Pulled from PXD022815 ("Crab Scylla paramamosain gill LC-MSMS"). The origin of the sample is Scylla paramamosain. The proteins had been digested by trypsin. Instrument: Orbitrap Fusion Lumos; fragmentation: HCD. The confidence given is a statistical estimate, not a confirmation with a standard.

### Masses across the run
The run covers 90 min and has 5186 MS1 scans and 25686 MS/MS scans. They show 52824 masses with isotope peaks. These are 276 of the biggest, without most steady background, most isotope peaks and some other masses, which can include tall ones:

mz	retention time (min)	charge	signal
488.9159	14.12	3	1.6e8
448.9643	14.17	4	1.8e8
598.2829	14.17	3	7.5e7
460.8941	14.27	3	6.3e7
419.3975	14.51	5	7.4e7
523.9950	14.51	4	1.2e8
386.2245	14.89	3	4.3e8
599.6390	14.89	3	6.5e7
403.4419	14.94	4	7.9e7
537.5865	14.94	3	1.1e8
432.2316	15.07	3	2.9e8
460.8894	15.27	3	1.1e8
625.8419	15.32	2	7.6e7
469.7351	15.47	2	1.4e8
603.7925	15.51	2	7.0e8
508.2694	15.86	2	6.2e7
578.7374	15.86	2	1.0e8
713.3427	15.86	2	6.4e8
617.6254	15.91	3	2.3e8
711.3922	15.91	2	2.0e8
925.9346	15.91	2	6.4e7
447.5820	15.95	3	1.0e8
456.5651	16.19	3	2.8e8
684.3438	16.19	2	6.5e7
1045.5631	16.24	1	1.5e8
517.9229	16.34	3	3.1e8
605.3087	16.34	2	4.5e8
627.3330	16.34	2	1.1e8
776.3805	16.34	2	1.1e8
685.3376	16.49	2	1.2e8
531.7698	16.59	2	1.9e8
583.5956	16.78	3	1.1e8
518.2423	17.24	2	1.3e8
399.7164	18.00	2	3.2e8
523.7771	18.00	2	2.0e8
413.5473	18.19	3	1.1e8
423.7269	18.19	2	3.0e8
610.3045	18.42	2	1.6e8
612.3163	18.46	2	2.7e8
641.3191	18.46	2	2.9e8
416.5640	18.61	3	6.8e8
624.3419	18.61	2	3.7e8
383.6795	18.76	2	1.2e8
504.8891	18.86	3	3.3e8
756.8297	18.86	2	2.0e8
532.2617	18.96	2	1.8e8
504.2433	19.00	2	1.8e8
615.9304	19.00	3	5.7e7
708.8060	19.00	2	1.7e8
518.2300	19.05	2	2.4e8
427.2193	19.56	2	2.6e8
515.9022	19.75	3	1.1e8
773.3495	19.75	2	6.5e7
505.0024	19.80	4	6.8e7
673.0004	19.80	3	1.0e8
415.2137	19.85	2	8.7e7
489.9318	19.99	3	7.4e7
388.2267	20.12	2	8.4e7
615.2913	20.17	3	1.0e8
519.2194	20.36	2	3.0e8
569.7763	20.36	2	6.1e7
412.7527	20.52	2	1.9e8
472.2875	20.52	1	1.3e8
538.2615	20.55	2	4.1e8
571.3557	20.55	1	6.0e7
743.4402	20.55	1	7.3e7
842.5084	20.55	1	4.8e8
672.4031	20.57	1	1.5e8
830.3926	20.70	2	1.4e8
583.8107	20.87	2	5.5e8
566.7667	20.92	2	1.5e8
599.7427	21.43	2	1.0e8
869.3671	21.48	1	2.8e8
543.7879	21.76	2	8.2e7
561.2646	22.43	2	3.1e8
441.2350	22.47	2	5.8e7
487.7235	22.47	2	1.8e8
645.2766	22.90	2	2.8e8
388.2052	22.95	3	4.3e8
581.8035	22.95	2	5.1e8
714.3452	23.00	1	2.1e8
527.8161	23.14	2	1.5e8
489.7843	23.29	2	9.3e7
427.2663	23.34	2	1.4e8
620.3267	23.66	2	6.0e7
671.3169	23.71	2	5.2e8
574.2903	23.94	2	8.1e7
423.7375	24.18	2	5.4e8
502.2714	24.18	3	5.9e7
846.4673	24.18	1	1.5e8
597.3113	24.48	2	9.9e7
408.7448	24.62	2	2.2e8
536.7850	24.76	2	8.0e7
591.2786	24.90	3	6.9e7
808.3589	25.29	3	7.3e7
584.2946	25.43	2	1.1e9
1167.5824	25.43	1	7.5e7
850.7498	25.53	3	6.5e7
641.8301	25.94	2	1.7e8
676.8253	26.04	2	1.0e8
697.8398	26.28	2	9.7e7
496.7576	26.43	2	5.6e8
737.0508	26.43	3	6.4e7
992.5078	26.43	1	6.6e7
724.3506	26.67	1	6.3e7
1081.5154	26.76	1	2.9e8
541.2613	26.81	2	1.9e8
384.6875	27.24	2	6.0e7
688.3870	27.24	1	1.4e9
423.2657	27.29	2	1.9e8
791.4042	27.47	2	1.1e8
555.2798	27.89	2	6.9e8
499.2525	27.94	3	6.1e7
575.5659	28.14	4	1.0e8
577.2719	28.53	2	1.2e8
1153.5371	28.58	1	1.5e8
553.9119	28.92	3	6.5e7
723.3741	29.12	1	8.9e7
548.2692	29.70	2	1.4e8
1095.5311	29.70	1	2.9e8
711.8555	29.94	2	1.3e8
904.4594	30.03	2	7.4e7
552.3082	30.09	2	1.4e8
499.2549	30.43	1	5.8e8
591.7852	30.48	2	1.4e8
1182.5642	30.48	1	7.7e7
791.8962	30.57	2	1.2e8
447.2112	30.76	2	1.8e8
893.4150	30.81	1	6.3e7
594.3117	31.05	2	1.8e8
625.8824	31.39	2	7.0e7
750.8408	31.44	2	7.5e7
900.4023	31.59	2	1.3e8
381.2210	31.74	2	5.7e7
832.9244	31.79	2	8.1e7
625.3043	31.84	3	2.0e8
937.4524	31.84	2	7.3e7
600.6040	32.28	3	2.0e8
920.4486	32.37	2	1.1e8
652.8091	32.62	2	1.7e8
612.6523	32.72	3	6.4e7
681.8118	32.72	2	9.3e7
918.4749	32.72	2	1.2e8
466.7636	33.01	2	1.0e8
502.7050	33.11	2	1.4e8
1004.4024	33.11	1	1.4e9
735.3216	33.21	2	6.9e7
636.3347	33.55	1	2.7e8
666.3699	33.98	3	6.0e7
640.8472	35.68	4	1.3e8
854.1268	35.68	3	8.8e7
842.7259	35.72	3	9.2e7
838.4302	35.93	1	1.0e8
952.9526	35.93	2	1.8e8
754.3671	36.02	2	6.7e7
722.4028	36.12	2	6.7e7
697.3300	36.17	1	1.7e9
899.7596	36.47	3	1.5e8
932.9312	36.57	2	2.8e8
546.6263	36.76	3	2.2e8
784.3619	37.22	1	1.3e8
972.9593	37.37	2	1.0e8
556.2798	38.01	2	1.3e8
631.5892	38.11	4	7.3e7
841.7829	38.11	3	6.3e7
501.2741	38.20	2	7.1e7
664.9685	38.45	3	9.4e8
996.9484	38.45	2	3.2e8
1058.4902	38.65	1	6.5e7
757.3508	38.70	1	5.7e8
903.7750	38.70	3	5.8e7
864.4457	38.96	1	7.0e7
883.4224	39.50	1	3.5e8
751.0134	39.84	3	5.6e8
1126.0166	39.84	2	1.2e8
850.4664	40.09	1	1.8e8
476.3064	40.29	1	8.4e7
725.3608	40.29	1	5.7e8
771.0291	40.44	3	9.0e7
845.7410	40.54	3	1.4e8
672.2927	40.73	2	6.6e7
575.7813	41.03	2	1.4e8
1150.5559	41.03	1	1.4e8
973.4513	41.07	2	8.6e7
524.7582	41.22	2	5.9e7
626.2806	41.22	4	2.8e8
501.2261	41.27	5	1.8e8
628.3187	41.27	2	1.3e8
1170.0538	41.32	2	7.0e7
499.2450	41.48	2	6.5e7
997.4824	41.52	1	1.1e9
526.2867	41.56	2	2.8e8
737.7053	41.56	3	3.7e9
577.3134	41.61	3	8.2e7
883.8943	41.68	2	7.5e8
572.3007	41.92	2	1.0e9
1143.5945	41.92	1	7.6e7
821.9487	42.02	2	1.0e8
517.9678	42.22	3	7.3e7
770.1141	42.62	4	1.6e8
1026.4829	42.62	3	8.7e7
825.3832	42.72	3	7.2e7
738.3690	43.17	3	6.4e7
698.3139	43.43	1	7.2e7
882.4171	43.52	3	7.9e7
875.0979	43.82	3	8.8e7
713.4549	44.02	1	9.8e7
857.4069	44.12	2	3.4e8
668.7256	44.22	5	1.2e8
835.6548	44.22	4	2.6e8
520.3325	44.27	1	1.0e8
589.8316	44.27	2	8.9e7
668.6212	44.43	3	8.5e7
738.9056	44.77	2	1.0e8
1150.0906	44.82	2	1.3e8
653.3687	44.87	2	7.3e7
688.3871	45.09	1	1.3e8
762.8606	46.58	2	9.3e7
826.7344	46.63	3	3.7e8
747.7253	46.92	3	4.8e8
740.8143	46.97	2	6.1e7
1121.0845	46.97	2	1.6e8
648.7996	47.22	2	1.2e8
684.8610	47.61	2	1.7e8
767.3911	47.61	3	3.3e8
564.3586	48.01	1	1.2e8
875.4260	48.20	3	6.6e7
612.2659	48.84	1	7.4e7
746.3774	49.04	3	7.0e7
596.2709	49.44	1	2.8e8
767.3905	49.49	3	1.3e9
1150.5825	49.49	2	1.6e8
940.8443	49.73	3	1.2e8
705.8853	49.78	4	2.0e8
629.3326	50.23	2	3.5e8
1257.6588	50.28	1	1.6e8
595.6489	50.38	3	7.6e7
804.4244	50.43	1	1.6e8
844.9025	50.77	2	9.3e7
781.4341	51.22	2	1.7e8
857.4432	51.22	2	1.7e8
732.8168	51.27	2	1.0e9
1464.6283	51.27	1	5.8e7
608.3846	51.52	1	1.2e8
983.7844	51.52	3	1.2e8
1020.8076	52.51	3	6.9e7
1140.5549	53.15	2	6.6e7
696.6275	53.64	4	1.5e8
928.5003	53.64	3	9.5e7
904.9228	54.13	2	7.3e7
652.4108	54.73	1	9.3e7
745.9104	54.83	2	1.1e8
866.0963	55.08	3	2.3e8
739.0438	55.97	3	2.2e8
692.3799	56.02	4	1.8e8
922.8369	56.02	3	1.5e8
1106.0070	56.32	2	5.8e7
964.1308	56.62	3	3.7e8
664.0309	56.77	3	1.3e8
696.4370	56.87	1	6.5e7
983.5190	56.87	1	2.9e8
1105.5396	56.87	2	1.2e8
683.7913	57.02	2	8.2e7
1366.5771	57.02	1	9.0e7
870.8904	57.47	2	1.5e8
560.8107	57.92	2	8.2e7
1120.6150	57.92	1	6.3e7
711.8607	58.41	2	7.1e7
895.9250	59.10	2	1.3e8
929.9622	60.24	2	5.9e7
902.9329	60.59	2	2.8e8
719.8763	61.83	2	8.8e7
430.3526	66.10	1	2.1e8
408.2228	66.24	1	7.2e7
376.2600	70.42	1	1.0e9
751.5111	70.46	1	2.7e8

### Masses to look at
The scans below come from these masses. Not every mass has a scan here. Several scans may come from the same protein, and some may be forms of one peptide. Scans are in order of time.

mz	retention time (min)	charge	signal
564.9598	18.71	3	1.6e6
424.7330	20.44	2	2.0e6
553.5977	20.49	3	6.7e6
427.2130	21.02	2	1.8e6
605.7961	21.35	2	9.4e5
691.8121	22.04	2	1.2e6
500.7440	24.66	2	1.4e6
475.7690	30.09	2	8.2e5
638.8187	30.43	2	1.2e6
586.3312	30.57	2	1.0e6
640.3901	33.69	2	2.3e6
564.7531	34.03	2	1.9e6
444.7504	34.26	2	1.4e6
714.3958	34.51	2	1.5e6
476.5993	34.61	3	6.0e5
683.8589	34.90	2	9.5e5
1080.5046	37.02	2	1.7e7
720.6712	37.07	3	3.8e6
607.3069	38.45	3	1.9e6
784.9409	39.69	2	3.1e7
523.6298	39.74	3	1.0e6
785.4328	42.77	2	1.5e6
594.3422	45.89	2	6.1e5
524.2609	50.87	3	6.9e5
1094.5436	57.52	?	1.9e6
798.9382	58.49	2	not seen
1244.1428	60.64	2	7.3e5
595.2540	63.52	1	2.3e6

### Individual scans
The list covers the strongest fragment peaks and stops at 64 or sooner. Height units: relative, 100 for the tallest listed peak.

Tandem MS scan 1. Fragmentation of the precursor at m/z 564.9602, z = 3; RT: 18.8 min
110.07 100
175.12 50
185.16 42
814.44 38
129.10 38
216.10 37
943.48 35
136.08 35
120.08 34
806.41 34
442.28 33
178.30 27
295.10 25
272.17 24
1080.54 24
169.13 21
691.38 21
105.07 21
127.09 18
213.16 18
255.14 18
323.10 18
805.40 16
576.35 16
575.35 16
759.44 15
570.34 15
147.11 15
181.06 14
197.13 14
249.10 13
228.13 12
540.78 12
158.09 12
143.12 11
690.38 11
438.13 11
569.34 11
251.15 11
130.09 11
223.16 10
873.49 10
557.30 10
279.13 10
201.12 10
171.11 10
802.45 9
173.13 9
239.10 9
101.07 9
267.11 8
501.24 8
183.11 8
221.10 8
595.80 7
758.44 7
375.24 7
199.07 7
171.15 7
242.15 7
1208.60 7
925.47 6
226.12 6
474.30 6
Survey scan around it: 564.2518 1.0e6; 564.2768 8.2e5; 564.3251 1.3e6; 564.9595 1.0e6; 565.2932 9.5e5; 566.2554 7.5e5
Labelled peaks:
- 101.07: immonium Q
- 110.07: immonium H
- 158.09: y1-NH3
- 175.12: y1
- 199.07: b2-NH3
- 216.10: b2
- 255.14: y2-NH3
- 272.17: y2
- 442.28: y4
- 540.78: y10++
- 557.30: y5
- 595.80: y11-H2O++
- 814.44: y8
- 925.47: y9-H2O
- 943.48: y9
- 1080.54: y10
- 1208.60: y11
Peptide call: SQVAVQHEGSLDAVPR
Certainty: 0.99
Could also be: -

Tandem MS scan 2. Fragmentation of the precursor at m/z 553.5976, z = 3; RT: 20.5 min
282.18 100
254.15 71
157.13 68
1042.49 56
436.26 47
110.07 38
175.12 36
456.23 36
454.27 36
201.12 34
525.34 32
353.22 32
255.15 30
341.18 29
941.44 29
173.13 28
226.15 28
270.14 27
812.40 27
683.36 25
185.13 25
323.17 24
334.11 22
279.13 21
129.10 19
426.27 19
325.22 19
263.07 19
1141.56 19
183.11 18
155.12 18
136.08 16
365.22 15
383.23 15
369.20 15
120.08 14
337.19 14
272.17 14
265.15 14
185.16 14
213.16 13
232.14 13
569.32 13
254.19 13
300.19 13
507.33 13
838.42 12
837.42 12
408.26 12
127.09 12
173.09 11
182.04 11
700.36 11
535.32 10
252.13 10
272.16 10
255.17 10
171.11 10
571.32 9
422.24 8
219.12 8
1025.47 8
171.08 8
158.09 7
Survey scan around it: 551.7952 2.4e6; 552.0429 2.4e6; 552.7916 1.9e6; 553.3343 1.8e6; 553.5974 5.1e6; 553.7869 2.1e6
Labelled peaks:
- 110.07: immonium H
- 157.13: a2
- 158.09: y1-NH3
- 175.12: y1
- 185.13: b2
- 232.14: y2
- 334.11: ADM[Oxidation] internal
- 369.20: y3
- 456.23: y4
- 569.32: y5
- 683.36: y6
- 812.40: y7
- 941.44: y8
- 1025.47: y9-NH3
- 1042.49: y9
- 1141.56: y10
Peptide call: ALADM[Oxidation]VTEENLSHGR
Certainty: 0.99
Could also be: -

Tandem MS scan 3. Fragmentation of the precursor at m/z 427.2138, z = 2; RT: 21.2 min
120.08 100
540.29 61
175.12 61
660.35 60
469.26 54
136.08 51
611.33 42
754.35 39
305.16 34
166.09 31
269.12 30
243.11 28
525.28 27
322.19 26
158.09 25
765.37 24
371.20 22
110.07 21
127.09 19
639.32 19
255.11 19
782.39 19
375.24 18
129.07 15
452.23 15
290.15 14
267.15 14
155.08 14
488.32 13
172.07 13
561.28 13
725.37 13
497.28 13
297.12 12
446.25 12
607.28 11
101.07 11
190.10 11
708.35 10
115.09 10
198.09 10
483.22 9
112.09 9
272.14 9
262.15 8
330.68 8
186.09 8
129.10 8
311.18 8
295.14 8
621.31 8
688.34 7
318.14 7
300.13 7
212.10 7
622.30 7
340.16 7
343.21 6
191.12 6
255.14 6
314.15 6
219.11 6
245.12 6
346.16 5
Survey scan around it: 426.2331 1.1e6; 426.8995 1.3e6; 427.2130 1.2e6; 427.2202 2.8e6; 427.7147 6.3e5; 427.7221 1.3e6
Labelled peaks:
- 112.09: immonium R-NH3
- 120.08: immonium F
- 136.08: immonium Y
- 166.09: y1
- 311.18: RPG internal
- 318.14: PGY internal
- 343.21: a3
- 371.20: b3
- 483.22: y4
- 497.28: a5
- 525.28: b5
- 622.30: y5-NH3
- 639.32: y5
- 660.35: a6
- 688.34: b6
- 754.35: y6
Peptide call: VDRPGYF
Certainty: 0.98
Could also be: -

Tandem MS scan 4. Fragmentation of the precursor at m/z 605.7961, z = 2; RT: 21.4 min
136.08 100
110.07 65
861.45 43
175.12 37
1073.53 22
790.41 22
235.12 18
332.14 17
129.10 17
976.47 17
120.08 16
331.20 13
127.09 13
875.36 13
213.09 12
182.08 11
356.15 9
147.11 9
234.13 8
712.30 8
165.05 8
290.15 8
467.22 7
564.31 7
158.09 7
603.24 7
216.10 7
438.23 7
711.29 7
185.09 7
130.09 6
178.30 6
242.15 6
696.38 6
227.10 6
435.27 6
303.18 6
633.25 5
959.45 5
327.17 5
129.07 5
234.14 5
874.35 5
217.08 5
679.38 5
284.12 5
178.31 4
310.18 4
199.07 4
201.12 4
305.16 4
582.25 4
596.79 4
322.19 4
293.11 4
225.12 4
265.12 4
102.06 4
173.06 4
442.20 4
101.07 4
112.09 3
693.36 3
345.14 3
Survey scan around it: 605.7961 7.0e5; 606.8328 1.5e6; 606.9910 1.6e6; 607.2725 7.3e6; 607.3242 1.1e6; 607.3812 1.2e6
Labelled peaks:
- 102.06: immonium E
- 110.07: immonium H
- 112.09: immonium R-NH3
- 120.08: immonium F
- 158.09: y1-NH3
- 175.12: y1
- 185.09: PD-CO internal
- 213.09: PD internal
- 227.10: PE internal
- 235.12: b2
- 284.12: PDA internal
- 305.16: y2-NH3
- 322.19: y2
- 332.14: b3-H2O
- 356.15: PEE internal
- 435.27: y3
- 564.31: y4
- 596.79: parent-H2O++
- 693.36: y5
- 790.41: y6
- 861.45: y7
- 959.45: y8-NH3
- 976.47: y8
- 1073.53: y9
Peptide call: HPDAPEEIFR
Certainty: 0.99
Could also be: -

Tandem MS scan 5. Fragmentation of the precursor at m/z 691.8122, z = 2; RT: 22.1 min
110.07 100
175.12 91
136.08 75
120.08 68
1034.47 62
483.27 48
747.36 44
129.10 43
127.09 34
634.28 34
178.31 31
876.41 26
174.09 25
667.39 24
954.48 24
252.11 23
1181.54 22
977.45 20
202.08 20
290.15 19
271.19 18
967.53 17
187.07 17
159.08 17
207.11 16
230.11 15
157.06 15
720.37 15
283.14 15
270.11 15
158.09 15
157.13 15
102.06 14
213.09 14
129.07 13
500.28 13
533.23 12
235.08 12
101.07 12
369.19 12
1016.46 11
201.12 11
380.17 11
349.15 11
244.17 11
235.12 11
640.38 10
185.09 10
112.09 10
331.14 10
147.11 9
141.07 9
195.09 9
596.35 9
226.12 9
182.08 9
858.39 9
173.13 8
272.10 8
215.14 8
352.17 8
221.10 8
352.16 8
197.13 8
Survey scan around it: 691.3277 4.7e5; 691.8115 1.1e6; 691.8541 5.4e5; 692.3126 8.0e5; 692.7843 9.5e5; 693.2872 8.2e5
Labelled peaks:
- 102.06: immonium E
- 112.09: immonium R-NH3
- 120.08: immonium F
- 158.09: y1-NH3
- 174.09: a2
- 175.12: y1
- 202.08: b2
- 290.15: y2
- 331.14: b3-H2O
- 349.15: b3
- 533.23: y4
- 634.28: y5
- 747.36: y6
- 858.39: y7-H2O
- 876.41: y7
- 977.45: y8
- 1016.46: y9-H2O
- 1034.47: y9
- 1181.54: y10
Peptide call: NSFGTELTNEDR
Certainty: 0.99
Could also be: -

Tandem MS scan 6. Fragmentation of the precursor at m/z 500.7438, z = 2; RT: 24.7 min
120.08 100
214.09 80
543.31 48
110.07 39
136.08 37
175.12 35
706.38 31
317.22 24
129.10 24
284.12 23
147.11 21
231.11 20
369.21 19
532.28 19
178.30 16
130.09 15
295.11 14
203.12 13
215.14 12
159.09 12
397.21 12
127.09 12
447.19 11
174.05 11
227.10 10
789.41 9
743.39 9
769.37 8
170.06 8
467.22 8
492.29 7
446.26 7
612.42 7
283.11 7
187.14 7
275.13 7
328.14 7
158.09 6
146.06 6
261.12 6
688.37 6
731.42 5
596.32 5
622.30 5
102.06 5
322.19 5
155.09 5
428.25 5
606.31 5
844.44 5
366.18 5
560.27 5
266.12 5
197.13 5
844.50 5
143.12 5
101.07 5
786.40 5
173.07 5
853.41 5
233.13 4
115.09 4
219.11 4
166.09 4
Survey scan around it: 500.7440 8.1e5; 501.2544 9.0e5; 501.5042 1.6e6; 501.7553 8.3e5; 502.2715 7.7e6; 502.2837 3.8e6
Labelled peaks:
- 102.06: immonium E
- 120.08: immonium F
- 129.10: y1-H2O
- 130.09: y1-NH3
- 136.08: immonium Y
- 147.11: y1
- 231.11: b2-CH4SO
- 284.12: PEG internal
- 295.11: b2
- 317.22: y3
- 397.21: PEGI internal
- 428.25: y4-H2O
- 446.26: y4
- 447.19: YPEG internal
- 543.31: y5
- 688.37: y6-H2O
- 706.38: y6
- 789.41: y7-CH4SO
- 853.41: y7
Peptide call: FM[Oxidation]YPEGIK
Certainty: 0.99
Could also be: -

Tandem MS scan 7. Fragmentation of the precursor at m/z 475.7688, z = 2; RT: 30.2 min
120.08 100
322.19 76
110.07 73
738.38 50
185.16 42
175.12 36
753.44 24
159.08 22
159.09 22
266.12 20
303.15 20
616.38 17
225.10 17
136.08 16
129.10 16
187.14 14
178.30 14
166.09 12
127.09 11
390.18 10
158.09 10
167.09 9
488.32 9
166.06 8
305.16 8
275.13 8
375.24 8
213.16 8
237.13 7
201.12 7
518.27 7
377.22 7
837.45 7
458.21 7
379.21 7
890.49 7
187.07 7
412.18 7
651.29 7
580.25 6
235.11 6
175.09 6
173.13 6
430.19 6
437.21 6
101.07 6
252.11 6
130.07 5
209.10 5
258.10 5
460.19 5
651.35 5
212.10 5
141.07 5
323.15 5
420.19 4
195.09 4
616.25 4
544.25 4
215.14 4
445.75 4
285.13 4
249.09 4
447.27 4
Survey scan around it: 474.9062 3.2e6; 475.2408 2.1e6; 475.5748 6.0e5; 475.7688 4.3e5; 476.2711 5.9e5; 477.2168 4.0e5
Labelled peaks:
- 120.08: immonium F
- 158.09: y1-NH3
- 175.12: y1
- 185.16: a2
- 213.16: b2
- 305.16: y2-NH3
- 322.19: y2
- 420.19: y3-NH3
- 437.21: y3
- 651.35: y5
- 738.38: y6
- 837.45: y7
Peptide call: LVSTIDFR
Certainty: 0.99
Could also be: -

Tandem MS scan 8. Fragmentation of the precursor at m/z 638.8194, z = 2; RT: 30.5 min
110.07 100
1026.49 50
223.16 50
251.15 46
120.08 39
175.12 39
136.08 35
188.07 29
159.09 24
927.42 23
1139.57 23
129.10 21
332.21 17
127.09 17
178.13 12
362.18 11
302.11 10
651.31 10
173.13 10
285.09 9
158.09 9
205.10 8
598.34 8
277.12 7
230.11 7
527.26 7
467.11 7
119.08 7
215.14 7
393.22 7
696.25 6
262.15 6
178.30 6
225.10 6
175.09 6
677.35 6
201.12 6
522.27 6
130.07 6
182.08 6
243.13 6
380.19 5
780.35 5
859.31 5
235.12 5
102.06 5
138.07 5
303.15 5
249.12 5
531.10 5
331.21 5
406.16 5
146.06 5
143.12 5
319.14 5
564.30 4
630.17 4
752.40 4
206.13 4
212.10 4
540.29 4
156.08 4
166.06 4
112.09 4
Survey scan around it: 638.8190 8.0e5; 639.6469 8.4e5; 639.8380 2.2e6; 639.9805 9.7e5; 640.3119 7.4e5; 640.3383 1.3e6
Labelled peaks:
- 102.06: immonium E
- 110.07: immonium H
- 112.09: immonium R-NH3
- 120.08: immonium F
- 158.09: y1-NH3
- 175.12: y1
- 223.16: a2
- 249.12: FE-CO internal
- 251.15: b2
- 277.12: FE internal
- 332.21: b3-H2O
- 393.22: y3
- 406.16: FEE internal
- 522.27: y4
- 651.31: y5
- 780.35: y6
- 927.42: y7
- 1026.49: y8
- 1139.57: y9
Peptide call: HLVFEEEFAR
Certainty: 0.99
Could also be: -

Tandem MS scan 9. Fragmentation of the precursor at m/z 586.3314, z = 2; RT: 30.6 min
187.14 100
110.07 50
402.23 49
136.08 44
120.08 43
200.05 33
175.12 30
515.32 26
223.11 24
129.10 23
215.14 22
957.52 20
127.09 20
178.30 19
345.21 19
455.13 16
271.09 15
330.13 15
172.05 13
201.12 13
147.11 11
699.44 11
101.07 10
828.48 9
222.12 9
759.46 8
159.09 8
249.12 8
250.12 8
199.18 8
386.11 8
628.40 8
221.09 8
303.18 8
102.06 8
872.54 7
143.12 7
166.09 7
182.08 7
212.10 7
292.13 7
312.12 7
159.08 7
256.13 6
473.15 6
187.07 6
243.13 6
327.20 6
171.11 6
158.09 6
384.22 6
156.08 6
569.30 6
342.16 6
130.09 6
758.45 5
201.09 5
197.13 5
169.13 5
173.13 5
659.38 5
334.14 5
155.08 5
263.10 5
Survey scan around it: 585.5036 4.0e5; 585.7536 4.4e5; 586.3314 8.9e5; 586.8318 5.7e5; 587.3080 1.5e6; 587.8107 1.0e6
Labelled peaks:
- 102.06: immonium E
- 129.10: y1-H2O
- 130.09: y1-NH3
- 147.11: y1
- 187.14: a2
- 197.13: b2-H2O
- 215.14: b2
- 256.13: GPT internal
- 312.12: EEA-H2O internal
- 327.20: y3-H2O
- 330.13: EEA internal
- 345.21: y3
- 384.22: y4-H2O
- 402.23: y4
- 515.32: y5
- 628.40: y6
- 699.44: y7
- 828.48: y8
- 957.52: y9
Peptide call: TLEEAIIGPTK
Certainty: 0.99
Could also be: -

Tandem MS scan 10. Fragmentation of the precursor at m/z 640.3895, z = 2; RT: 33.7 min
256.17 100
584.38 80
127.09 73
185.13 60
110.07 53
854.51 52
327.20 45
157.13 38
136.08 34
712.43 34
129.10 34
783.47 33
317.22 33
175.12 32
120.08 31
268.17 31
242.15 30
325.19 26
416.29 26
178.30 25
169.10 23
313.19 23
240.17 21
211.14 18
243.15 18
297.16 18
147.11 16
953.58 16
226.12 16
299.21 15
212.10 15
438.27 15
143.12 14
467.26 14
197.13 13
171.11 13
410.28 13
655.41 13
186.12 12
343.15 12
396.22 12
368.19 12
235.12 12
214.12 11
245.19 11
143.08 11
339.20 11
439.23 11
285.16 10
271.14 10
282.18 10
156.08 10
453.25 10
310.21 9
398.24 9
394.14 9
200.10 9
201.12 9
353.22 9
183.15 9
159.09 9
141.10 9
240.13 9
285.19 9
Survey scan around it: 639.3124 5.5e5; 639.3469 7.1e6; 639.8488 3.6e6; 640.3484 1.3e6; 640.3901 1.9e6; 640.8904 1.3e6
Labelled peaks:
- 129.10: y1-H2O
- 147.11: y1
- 157.13: a2
- 185.13: b2
- 200.10: AAG internal
- 226.12: GAP internal
- 240.13: APA internal
- 242.15: AAV internal
- 256.17: b3
- 268.17: PAV internal
- 271.14: AAGA internal
- 297.16: AGAP internal
- 299.21: y3-H2O
- 313.19: AAVA internal
- 317.22: y3
- 325.19: PAVG internal
- 327.20: b4
- 339.20: APAV internal
- 416.29: y4
- 438.27: PAVGI internal
- 584.38: y6
- 655.41: y7
- 712.43: y8
- 783.47: y9
- 854.51: y10
- 953.58: y11
Peptide call: ALAAVAAGAPAVGIK
Certainty: 0.99
Could also be: -

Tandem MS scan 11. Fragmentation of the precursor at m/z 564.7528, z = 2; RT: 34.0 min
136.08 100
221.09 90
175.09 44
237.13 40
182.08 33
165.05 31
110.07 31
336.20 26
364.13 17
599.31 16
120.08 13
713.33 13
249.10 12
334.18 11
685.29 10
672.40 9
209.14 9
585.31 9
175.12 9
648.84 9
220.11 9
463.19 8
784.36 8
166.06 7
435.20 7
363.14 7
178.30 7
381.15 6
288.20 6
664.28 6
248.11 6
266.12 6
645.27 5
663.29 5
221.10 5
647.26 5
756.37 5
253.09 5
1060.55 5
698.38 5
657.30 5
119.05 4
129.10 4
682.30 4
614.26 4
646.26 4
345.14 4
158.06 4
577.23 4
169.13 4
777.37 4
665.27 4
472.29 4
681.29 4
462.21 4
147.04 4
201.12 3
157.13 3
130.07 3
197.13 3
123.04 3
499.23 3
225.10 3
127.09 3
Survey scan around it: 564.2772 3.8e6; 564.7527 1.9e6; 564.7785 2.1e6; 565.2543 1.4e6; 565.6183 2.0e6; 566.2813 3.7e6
Labelled peaks:
- 110.07: immonium H
- 120.08: immonium F
- 136.08: immonium Y
- 182.08: y1
- 209.14: a2
- 237.13: b2
- 336.20: b3
- 345.14: y2
- 499.23: HVFD internal
- 713.33: b6
- 756.37: a7
- 784.36: b7
Peptide call: VHVFDDAYY
Certainty: 0.98
Could also be: -

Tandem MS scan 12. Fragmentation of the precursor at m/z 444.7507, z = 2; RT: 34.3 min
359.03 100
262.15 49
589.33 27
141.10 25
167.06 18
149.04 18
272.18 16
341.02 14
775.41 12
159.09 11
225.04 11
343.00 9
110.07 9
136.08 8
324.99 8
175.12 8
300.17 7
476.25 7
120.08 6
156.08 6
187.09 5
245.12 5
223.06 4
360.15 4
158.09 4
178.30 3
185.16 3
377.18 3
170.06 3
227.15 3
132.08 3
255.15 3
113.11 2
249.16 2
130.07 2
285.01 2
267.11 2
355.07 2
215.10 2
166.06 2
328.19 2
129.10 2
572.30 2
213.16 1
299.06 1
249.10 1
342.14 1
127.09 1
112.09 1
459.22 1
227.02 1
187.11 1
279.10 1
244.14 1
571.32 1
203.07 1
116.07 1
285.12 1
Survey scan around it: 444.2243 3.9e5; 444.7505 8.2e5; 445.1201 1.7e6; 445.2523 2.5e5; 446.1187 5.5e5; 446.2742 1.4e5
Labelled peaks:
- 112.09: immonium R-NH3
- 158.09: y1-NH3
- 159.09: immonium W
- 175.12: y1
- 244.14: y2-H2O
- 245.12: y2-NH3
- 262.15: y2
- 272.18: a2
- 300.17: b2
- 328.19: LVD internal
- 360.15: y3-NH3
- 377.18: y3
- 459.22: y4-NH3
- 476.25: y4
- 571.32: y5-H2O
- 572.30: y5-NH3
- 589.33: y5
- 775.41: y6
Peptide call: IWLVDSR
Certainty: 0.99
Could also be: -

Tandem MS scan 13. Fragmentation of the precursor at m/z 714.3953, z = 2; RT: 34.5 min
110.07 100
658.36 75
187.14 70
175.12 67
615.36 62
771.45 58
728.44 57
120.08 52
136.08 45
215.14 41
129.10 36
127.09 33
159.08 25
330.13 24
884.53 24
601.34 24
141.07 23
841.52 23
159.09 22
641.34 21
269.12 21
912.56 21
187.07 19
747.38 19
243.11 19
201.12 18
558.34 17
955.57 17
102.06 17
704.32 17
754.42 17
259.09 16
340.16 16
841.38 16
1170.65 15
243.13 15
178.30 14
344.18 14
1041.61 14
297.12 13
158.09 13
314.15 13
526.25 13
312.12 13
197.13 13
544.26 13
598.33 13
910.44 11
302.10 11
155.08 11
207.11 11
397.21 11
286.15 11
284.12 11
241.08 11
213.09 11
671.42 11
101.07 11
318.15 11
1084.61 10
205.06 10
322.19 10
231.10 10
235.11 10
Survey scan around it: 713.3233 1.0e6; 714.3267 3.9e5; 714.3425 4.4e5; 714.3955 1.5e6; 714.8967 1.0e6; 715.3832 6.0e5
Against scan 9, the neutral mass is about 256.13 Da heavier. Recurring here: that scan's b2. Shifted by that mass: scan 9's y3 to 601.34 (y5 here), y4 to 658.36 (y6 here), y5 to 771.45 (y7 here), y6 to 884.53 (y8 here), y7 to 955.57 (y9 here).
Labelled peaks:
- 102.06: immonium E
- 158.09: y1-NH3
- 175.12: y1
- 187.14: a2
- 197.13: b2-H2O
- 215.14: b2
- 312.12: EEA-H2O internal
- 330.13: EEA internal
- 344.18: b3
- 526.25: b5-H2O
- 544.26: b5
- 598.33: y11-H2O++
- 601.34: y5
- 641.34: y6-NH3
- 658.36: y6
- 754.42: y7-NH3
- 771.45: y7
- 884.53: y8
- 955.57: y9
- 1084.61: y10
Peptide call: TLEEAIIGPTK[Carbamyl]GR
Certainty: 0.85
Could also be: -

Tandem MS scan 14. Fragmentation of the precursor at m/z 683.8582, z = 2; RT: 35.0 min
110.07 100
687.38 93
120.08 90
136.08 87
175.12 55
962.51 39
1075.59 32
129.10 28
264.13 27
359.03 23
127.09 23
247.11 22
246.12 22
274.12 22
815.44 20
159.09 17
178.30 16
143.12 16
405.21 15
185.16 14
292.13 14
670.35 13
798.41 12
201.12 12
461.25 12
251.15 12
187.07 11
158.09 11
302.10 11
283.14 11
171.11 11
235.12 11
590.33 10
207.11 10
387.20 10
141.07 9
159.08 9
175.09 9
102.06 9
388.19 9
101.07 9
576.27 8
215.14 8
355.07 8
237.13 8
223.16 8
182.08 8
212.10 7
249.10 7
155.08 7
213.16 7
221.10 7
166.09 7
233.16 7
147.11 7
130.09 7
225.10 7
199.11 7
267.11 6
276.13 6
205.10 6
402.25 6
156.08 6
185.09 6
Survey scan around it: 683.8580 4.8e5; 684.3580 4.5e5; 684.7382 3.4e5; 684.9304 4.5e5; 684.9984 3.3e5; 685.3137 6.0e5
Labelled peaks:
- 101.07: a1
- 120.08: immonium F
- 127.09: PG-CO internal
- 136.08: immonium Y
- 141.07: SA-H2O internal
- 155.08: PG internal
- 158.09: y1-NH3
- 159.08: SA internal
- 175.12: y1
- 264.13: a2
- 274.12: b2-H2O
- 276.13: FQ internal
- 292.13: b2
- 387.20: b3-H2O
- 388.19: b3-NH3
- 405.21: b3
- 590.33: y6
- 670.35: y7-NH3
- 687.38: y7
- 798.41: y8-NH3
- 815.44: y8
- 962.51: y9
- 1075.59: y10
Peptide call: QYLFQPGSSALR
Certainty: 0.99
Could also be: -

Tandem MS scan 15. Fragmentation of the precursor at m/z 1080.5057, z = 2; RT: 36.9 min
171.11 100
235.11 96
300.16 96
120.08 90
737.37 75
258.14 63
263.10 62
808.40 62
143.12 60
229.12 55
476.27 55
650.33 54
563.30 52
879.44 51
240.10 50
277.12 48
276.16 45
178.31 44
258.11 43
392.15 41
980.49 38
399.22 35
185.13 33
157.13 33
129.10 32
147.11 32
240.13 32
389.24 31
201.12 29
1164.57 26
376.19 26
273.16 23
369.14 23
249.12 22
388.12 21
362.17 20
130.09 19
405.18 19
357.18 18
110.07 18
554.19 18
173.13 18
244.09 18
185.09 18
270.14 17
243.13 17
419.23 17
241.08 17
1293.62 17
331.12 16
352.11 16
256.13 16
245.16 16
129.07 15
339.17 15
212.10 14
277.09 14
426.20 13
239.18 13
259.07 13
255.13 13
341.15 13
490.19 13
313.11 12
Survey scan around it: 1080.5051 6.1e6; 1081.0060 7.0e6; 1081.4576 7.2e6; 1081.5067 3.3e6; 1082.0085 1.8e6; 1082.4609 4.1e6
Labelled peaks:
- 120.08: immonium F
- 129.10: y1-H2O
- 130.09: y1-NH3
- 143.12: a2
- 147.11: y1
- 157.13: AL-CO internal
- 171.11: b2
- 173.13: SL-CO internal
- 185.13: AL internal
- 201.12: SL internal
- 229.12: LD internal
- 235.11: DF-CO internal
- 240.10: EQ-H2O internal
- 243.13: LE internal
- 249.12: FE-CO internal
- 258.11: EQ internal
- 258.14: y2-H2O
- 259.07: EM[Oxidation]-H2O internal
- 263.10: DF internal
- 276.16: y2
- 277.09: EM[Oxidation] internal
- 277.12: FE internal
- 300.16: ALD internal
- 376.19: LDF internal
- 389.24: y3
- 392.15: DFE internal
- 399.22: b4
- 405.18: FEQ internal
- 476.27: y4
- 563.30: y5
- 650.33: y6
- 737.37: y7
- 808.40: y8
- 879.44: y9
- 980.49: y10
- 1164.57: y12-CH4SO
- 1293.62: y13-CH4SO
Peptide call: VALDFEQEM[Oxidation]TTAASSSSLEK
Certainty: 0.99
Could also be: -

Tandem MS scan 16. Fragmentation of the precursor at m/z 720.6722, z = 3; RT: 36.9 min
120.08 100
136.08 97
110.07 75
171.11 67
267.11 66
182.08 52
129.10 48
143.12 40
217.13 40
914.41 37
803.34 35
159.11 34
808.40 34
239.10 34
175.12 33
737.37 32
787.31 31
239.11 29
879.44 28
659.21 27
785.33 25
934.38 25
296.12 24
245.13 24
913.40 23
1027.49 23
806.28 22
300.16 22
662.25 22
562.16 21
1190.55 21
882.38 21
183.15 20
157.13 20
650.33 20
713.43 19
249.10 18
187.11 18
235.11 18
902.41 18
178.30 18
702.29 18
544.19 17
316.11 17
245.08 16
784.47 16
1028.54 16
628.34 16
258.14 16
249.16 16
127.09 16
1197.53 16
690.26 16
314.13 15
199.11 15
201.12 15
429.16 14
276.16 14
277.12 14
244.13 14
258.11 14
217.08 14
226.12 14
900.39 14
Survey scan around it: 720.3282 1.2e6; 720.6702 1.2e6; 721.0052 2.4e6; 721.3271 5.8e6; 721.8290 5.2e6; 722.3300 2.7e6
Same neutral mass as scan 15, in a different charge state and at about the same time. Shared peaks include scan 15's b2, y2, y6, y7, y8 and y9.
Labelled peaks:
- 120.08: immonium F
- 129.10: y1-H2O
- 143.12: a2
- 171.11: b2
- 226.12: TAA-H2O internal
- 244.13: TAA internal
- 258.14: y2-H2O
- 276.16: y2
- 300.16: ALD internal
- 650.33: y6
- 737.37: y7
- 808.40: y8
- 879.44: y9
Peptide call: VALDFEQEM[Oxidation]TTAASSSSLEK
Certainty: 0.90
Could also be: -

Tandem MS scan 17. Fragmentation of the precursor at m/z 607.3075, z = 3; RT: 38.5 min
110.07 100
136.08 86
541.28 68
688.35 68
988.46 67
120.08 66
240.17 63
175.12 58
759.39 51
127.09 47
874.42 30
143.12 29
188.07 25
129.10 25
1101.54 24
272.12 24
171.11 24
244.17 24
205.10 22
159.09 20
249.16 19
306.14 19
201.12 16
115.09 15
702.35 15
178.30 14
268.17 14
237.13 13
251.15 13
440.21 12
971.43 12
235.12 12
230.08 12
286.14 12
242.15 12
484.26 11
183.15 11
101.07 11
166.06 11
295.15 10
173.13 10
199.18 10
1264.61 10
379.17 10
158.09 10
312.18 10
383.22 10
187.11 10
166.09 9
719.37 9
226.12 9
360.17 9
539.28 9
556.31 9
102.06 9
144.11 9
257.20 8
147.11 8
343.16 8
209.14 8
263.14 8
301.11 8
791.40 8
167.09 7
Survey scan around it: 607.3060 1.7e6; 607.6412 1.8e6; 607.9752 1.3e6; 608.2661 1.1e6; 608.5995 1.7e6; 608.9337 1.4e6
Labelled peaks:
- 110.07: immonium H
- 120.08: immonium F
- 136.08: immonium Y
- 143.12: LG-CO internal
- 144.11: a1
- 158.09: y1-NH3
- 171.11: LG internal
- 175.12: y1
- 205.10: FG internal
- 230.08: ND internal
- 257.20: a2
- 263.14: VY internal
- 268.17: b2-NH3
- 272.12: GDV internal
- 286.14: LGD internal
- 295.15: y2-NH3
- 301.11: NDA internal
- 306.14: FGT internal
- 312.18: y2
- 343.16: IND internal
- 383.22: y3
- 440.21: b4-NH3
- 484.26: y4
- 539.28: b5-NH3
- 541.28: y5
- 556.31: b5
- 688.35: y6
- 702.35: b6-NH3
- 719.37: b6
- 759.39: y7
- 874.42: y8
- 971.43: y9-NH3
- 988.46: y9
- 1101.54: y10
- 1264.61: y11
Peptide call: [Carbamyl]-KLGDVYINDAFGTAHR
Certainty: 0.50
Could also be: K[Carbamyl]LGDVYINDAFGTAHR, 0.35

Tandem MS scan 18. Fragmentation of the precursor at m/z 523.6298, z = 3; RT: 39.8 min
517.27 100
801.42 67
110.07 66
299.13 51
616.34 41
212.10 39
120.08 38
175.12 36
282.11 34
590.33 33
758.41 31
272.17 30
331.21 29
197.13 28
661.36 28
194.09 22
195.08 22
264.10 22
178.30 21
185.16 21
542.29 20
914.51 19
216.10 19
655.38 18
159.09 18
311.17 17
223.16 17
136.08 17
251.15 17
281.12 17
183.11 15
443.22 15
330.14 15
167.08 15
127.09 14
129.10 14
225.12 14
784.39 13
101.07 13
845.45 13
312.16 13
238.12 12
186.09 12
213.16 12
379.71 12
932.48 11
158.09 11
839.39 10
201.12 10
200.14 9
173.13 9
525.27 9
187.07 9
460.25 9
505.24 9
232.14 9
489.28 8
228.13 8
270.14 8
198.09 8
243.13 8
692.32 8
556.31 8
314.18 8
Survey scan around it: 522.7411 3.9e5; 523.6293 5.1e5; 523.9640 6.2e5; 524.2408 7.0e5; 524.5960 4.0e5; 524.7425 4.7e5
Labelled peaks:
- 101.07: immonium Q
- 158.09: y1-NH3
- 175.12: y1
- 185.16: a2
- 213.16: b2
- 232.14: y2
- 314.18: y3-NH3
- 330.14: SQN internal
- 331.21: y3
- 443.22: y4-NH3
- 460.25: y4
- 517.27: y5
- 525.27: b5-NH3
- 542.29: b5
- 616.34: y6
- 655.38: b6
- 784.39: y8-NH3
- 801.42: y8
- 914.51: y9
Peptide call: VLSQNIIGQVGEVGR
Certainty: 0.99
Could also be: -

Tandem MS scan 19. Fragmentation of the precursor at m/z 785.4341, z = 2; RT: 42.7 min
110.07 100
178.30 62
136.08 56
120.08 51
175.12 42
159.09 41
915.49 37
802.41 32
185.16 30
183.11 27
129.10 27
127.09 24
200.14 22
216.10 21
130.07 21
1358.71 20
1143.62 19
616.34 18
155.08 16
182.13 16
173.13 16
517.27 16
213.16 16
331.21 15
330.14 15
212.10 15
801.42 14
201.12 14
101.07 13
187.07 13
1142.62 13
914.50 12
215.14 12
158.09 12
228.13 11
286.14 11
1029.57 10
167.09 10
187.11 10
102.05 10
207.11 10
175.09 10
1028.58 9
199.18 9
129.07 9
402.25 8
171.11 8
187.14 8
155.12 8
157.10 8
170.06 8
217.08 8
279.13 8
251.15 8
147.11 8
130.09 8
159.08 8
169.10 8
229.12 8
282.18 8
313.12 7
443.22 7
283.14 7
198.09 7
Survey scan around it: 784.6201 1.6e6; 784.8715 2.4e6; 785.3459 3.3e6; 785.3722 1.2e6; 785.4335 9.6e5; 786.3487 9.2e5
Compared with scan 18, the neutral mass is about 0.99 Da heavier. Shared peaks include that scan's b2, y1, y3, y5 and y6. Moved by the same mass: scan 18's y8 to 802.41, y9 to 915.49.
Labelled peaks:
- 101.07: immonium Q
- 102.05: immonium E
- 158.09: y1-NH3
- 175.12: y1
- 185.16: a2
- 213.16: b2
- 282.18: b3-H2O
- 286.14: GQ[Deamidated]V internal
- 330.14: SQN internal
- 331.21: y3
- 443.22: y4-NH3
- 517.27: y5
- 616.34: y6
- 802.41: y8
- 915.49: y9
- 1142.62: y11
Peptide call: VLSQNIIGQ[Deamidated]VGEVGR
Certainty: 0.80
Could also be: VLSQN[Deamidated]IIGQVGEVGR, 0.15

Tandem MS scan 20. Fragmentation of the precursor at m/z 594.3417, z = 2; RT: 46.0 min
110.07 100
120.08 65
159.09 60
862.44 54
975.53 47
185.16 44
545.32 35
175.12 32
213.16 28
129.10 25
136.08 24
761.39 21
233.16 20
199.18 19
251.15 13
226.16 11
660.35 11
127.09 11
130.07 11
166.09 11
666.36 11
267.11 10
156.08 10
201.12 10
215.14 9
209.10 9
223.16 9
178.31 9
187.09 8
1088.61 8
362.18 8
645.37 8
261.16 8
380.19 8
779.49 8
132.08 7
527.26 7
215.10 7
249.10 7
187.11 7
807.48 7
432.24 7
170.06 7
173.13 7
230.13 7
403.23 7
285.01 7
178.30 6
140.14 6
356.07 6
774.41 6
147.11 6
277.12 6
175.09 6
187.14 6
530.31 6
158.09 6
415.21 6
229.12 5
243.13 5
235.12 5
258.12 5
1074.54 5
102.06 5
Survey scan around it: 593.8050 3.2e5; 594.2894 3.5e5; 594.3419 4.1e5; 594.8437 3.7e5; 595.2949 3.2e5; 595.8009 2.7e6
Labelled peaks:
- 158.09: y1-NH3
- 159.09: immonium W
- 175.12: y1
- 185.16: a2
- 213.16: b2
- 415.21: y3-NH3
- 432.24: y3
- 545.32: y4
- 660.35: y5
- 761.39: y6
- 862.44: y7
- 975.53: y8
- 1088.61: y9
Peptide call: VLITTDIWAR
Certainty: 0.99
Could also be: -

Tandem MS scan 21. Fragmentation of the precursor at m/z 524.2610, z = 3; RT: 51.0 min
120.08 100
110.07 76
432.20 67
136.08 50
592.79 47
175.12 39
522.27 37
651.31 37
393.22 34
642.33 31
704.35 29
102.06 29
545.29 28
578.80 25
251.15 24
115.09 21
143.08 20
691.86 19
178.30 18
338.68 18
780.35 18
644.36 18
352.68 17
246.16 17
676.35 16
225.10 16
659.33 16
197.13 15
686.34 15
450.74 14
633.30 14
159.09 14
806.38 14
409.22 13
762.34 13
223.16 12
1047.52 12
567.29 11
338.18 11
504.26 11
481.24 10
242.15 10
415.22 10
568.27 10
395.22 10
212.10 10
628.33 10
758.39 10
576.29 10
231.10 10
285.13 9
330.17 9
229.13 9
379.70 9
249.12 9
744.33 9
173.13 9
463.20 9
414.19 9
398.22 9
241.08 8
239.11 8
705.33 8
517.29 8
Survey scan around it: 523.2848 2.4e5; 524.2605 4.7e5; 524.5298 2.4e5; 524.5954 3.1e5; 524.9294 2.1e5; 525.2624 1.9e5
Relative to scan 8, the neutral mass is about 294.14 Da heavier. The peaks in common include that scan's y1, y3, y4, y5 and y6. Moved by the same mass: that scan's b2 to 545.29 (b4 here).
Labelled peaks:
- 102.06: immonium E
- 110.07: immonium H
- 120.08: immonium F
- 175.12: y1
- 223.16: HL-CO internal
- 229.13: y2-NH3
- 246.16: y2
- 251.15: HL internal
- 285.13: FH internal
- 393.22: y3
- 398.22: FHL internal
- 414.19: b3-H2O
- 432.20: b3
- 504.26: y4-H2O
- 517.29: a4
- 522.27: y4
- 545.29: b4
- 633.30: y5-H2O
- 644.36: b5
- 651.31: y5
- 762.34: y6-H2O
- 780.35: y6
Peptide call: FFHLVFEEEFAR
Certainty: 0.99
Could also be: -

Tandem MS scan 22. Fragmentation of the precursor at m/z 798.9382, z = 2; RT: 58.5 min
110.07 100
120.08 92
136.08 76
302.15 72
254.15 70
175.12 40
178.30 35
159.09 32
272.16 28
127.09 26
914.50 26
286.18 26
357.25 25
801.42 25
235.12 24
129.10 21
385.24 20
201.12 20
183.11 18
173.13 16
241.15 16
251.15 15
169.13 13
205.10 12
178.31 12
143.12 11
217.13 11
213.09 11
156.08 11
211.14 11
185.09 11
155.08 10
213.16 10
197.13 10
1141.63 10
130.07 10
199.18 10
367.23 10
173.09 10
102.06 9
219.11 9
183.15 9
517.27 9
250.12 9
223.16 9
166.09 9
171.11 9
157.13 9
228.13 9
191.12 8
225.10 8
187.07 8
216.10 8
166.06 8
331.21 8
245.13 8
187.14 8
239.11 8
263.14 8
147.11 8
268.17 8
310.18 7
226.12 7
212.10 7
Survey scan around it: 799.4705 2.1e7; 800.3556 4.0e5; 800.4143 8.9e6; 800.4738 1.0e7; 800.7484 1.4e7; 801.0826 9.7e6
Labelled peaks:
- 102.06: immonium E
- 175.12: y1
- 213.16: a2
- 241.15: b2
- 310.18: b3-H2O
- 331.21: y3
- 517.27: y5
- 801.42: y8
- 914.50: y9
- 1141.63: y11
Peptide call: [Formyl]-VLSQNIIGQVGEVGR
Certainty: 0.40
Could also be: -

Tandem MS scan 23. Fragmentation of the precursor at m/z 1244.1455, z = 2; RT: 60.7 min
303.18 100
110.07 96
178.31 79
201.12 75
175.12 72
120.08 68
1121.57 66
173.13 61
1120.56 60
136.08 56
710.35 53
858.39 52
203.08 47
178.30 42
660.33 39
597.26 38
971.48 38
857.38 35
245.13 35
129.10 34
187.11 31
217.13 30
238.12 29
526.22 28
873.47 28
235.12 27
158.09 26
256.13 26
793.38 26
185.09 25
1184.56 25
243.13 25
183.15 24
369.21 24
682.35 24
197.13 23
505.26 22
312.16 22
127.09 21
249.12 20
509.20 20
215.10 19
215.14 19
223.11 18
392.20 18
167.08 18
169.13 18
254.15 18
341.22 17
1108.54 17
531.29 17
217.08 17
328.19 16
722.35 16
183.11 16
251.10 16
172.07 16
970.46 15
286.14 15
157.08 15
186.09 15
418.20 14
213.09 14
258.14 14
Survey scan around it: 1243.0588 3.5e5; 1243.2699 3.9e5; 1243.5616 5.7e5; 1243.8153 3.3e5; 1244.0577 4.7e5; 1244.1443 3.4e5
Labelled peaks:
- 120.08: immonium F
- 129.10: y1-H2O
- 136.08: immonium Y
- 173.13: a2
- 183.11: b2-H2O
- 201.12: b2
- 238.12: PSA-H2O internal
- 256.13: PSA internal
- 258.14: y2-H2O
- 286.14: TPS internal
- 369.21: b4-H2O
- 392.20: PFF internal
- 505.26: y5
- 873.47: y9
- 1121.57: b10
Peptide call: TVVSYDTLELPFFTPSAISAAEK with an M+1 precursor
Certainty: 0.60
Could also be: DLVPPPPPNPPPGTHRHRDFSR with an M+1 precursor, 0.10

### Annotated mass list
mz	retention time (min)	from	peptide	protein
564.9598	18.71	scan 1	SQVAVQHEGSLDAVPR	glutathione transferase (A0AAW0SL11)
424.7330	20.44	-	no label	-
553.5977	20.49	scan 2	ALADM[Oxidation]VTEENLSHGR	Malic enzyme (A0AAW0SV84)
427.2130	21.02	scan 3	VDRPGYF	formyltetrahydrofolate dehydrogenase (A0AAW0THQ8)
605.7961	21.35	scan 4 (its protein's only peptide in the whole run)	HPDAPEEIFR	DH domain-containing protein (A0AAW0TL61) (rests on one peptide)
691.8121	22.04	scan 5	NSFGTELTNEDR	Vacuolar ATP synthase subunit d 1-like protein (D2DSL1)
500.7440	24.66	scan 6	FM[Oxidation]YPEGIK	formyltetrahydrofolate dehydrogenase (A0AAW0THQ8)
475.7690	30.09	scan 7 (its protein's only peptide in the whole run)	LVSTIDFR	Mitochondrial enolase superfamily member 1 (A0AAW0SMS1) (rests on one peptide)
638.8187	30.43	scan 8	HLVFEEEFAR	Eukaryotic translation initiation factor 3 subunit I (A0AAW0SVH6)
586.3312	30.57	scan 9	TLEEAIIGPTK	Ribosome maturation protein SBDS (A0AAW0T8Q1)
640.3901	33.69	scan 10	ALAAVAAGAPAVGIK	Proteasome subunit alpha type (A0AAW0TBV0)
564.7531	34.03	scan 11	VHVFDDAYY	Eukaryotic translation initiation factor 3 subunit I (A0AAW0SVH6)
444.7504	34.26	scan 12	IWLVDSR	Malic enzyme (A0AAW0SV84)
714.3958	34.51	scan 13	TLEEAIIGPTK[Carbamyl]GR	Ribosome maturation protein SBDS (A0AAW0T8Q1)
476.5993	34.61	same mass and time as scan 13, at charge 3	TLEEAIIGPTK[Carbamyl]GR	Ribosome maturation protein SBDS (A0AAW0T8Q1)
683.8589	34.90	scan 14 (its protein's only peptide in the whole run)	QYLFQPGSSALR	CUB domain-containing protein (A0AAW0TJV7) (rests on one peptide)
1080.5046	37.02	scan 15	VALDFEQEM[Oxidation]TTAASSSSLEK	Actin (A0AAW0UNA2)
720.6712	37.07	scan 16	VALDFEQEM[Oxidation]TTAASSSSLEK	Actin (A0AAW0UNA2)
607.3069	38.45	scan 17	[Carbamyl]-KLGDVYINDAFGTAHR (site uncertain)	Phosphoglycerate kinase (A0AAW0T060)
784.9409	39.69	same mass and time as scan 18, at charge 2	VLSQNIIGQVGEVGR	ATP synthase subunit gamma (A0AAW0T0H7)
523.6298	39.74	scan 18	VLSQNIIGQVGEVGR	ATP synthase subunit gamma (A0AAW0T0H7)
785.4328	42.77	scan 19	VLSQNIIGQ[Deamidated]VGEVGR (site uncertain)	ATP synthase subunit gamma (A0AAW0T0H7)
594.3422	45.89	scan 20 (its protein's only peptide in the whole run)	VLITTDIWAR	RNA helicase (A0AAW0TVV4) (rests on one peptide)
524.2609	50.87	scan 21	FFHLVFEEEFAR	Eukaryotic translation initiation factor 3 subunit I (A0AAW0SVH6)
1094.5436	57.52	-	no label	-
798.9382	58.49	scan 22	[Formyl]-VLSQNIIGQVGEVGR (only a guess)	ATP synthase subunit gamma (A0AAW0T0H7), if the peptide is right
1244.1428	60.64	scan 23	TVVSYDTLELPFFTPSAISAAEK with an M+1 precursor (uncertain)	ATP synthase subunit gamma (A0AAW0T0H7), if the peptide is right
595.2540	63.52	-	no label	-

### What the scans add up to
- Scans 2 and 12: 2 peptides of Malic enzyme (O3P69_009374, A0AAW0SV84). These scans cover residues 365-371 and 519-533 of its 607 residues.
- Scans 3 and 6: 2 peptides of formyltetrahydrofolate dehydrogenase (O3P69_018098, A0AAW0THQ8). These scans cover residues 221-228 and 830-836 of its 953 residues.
- Scans 8, 11 and 21: 3 peptides of Eukaryotic translation initiation factor 3 subunit I (O3P69_009502, A0AAW0SVH6). These scans cover residues 273-284 and 315-323 of its 329 residues.
- Scans 9 and 13: 2 peptides of Ribosome maturation protein SBDS (O3P69_015890, A0AAW0T8Q1). These scans cover residues 223-235 of its 255 residues.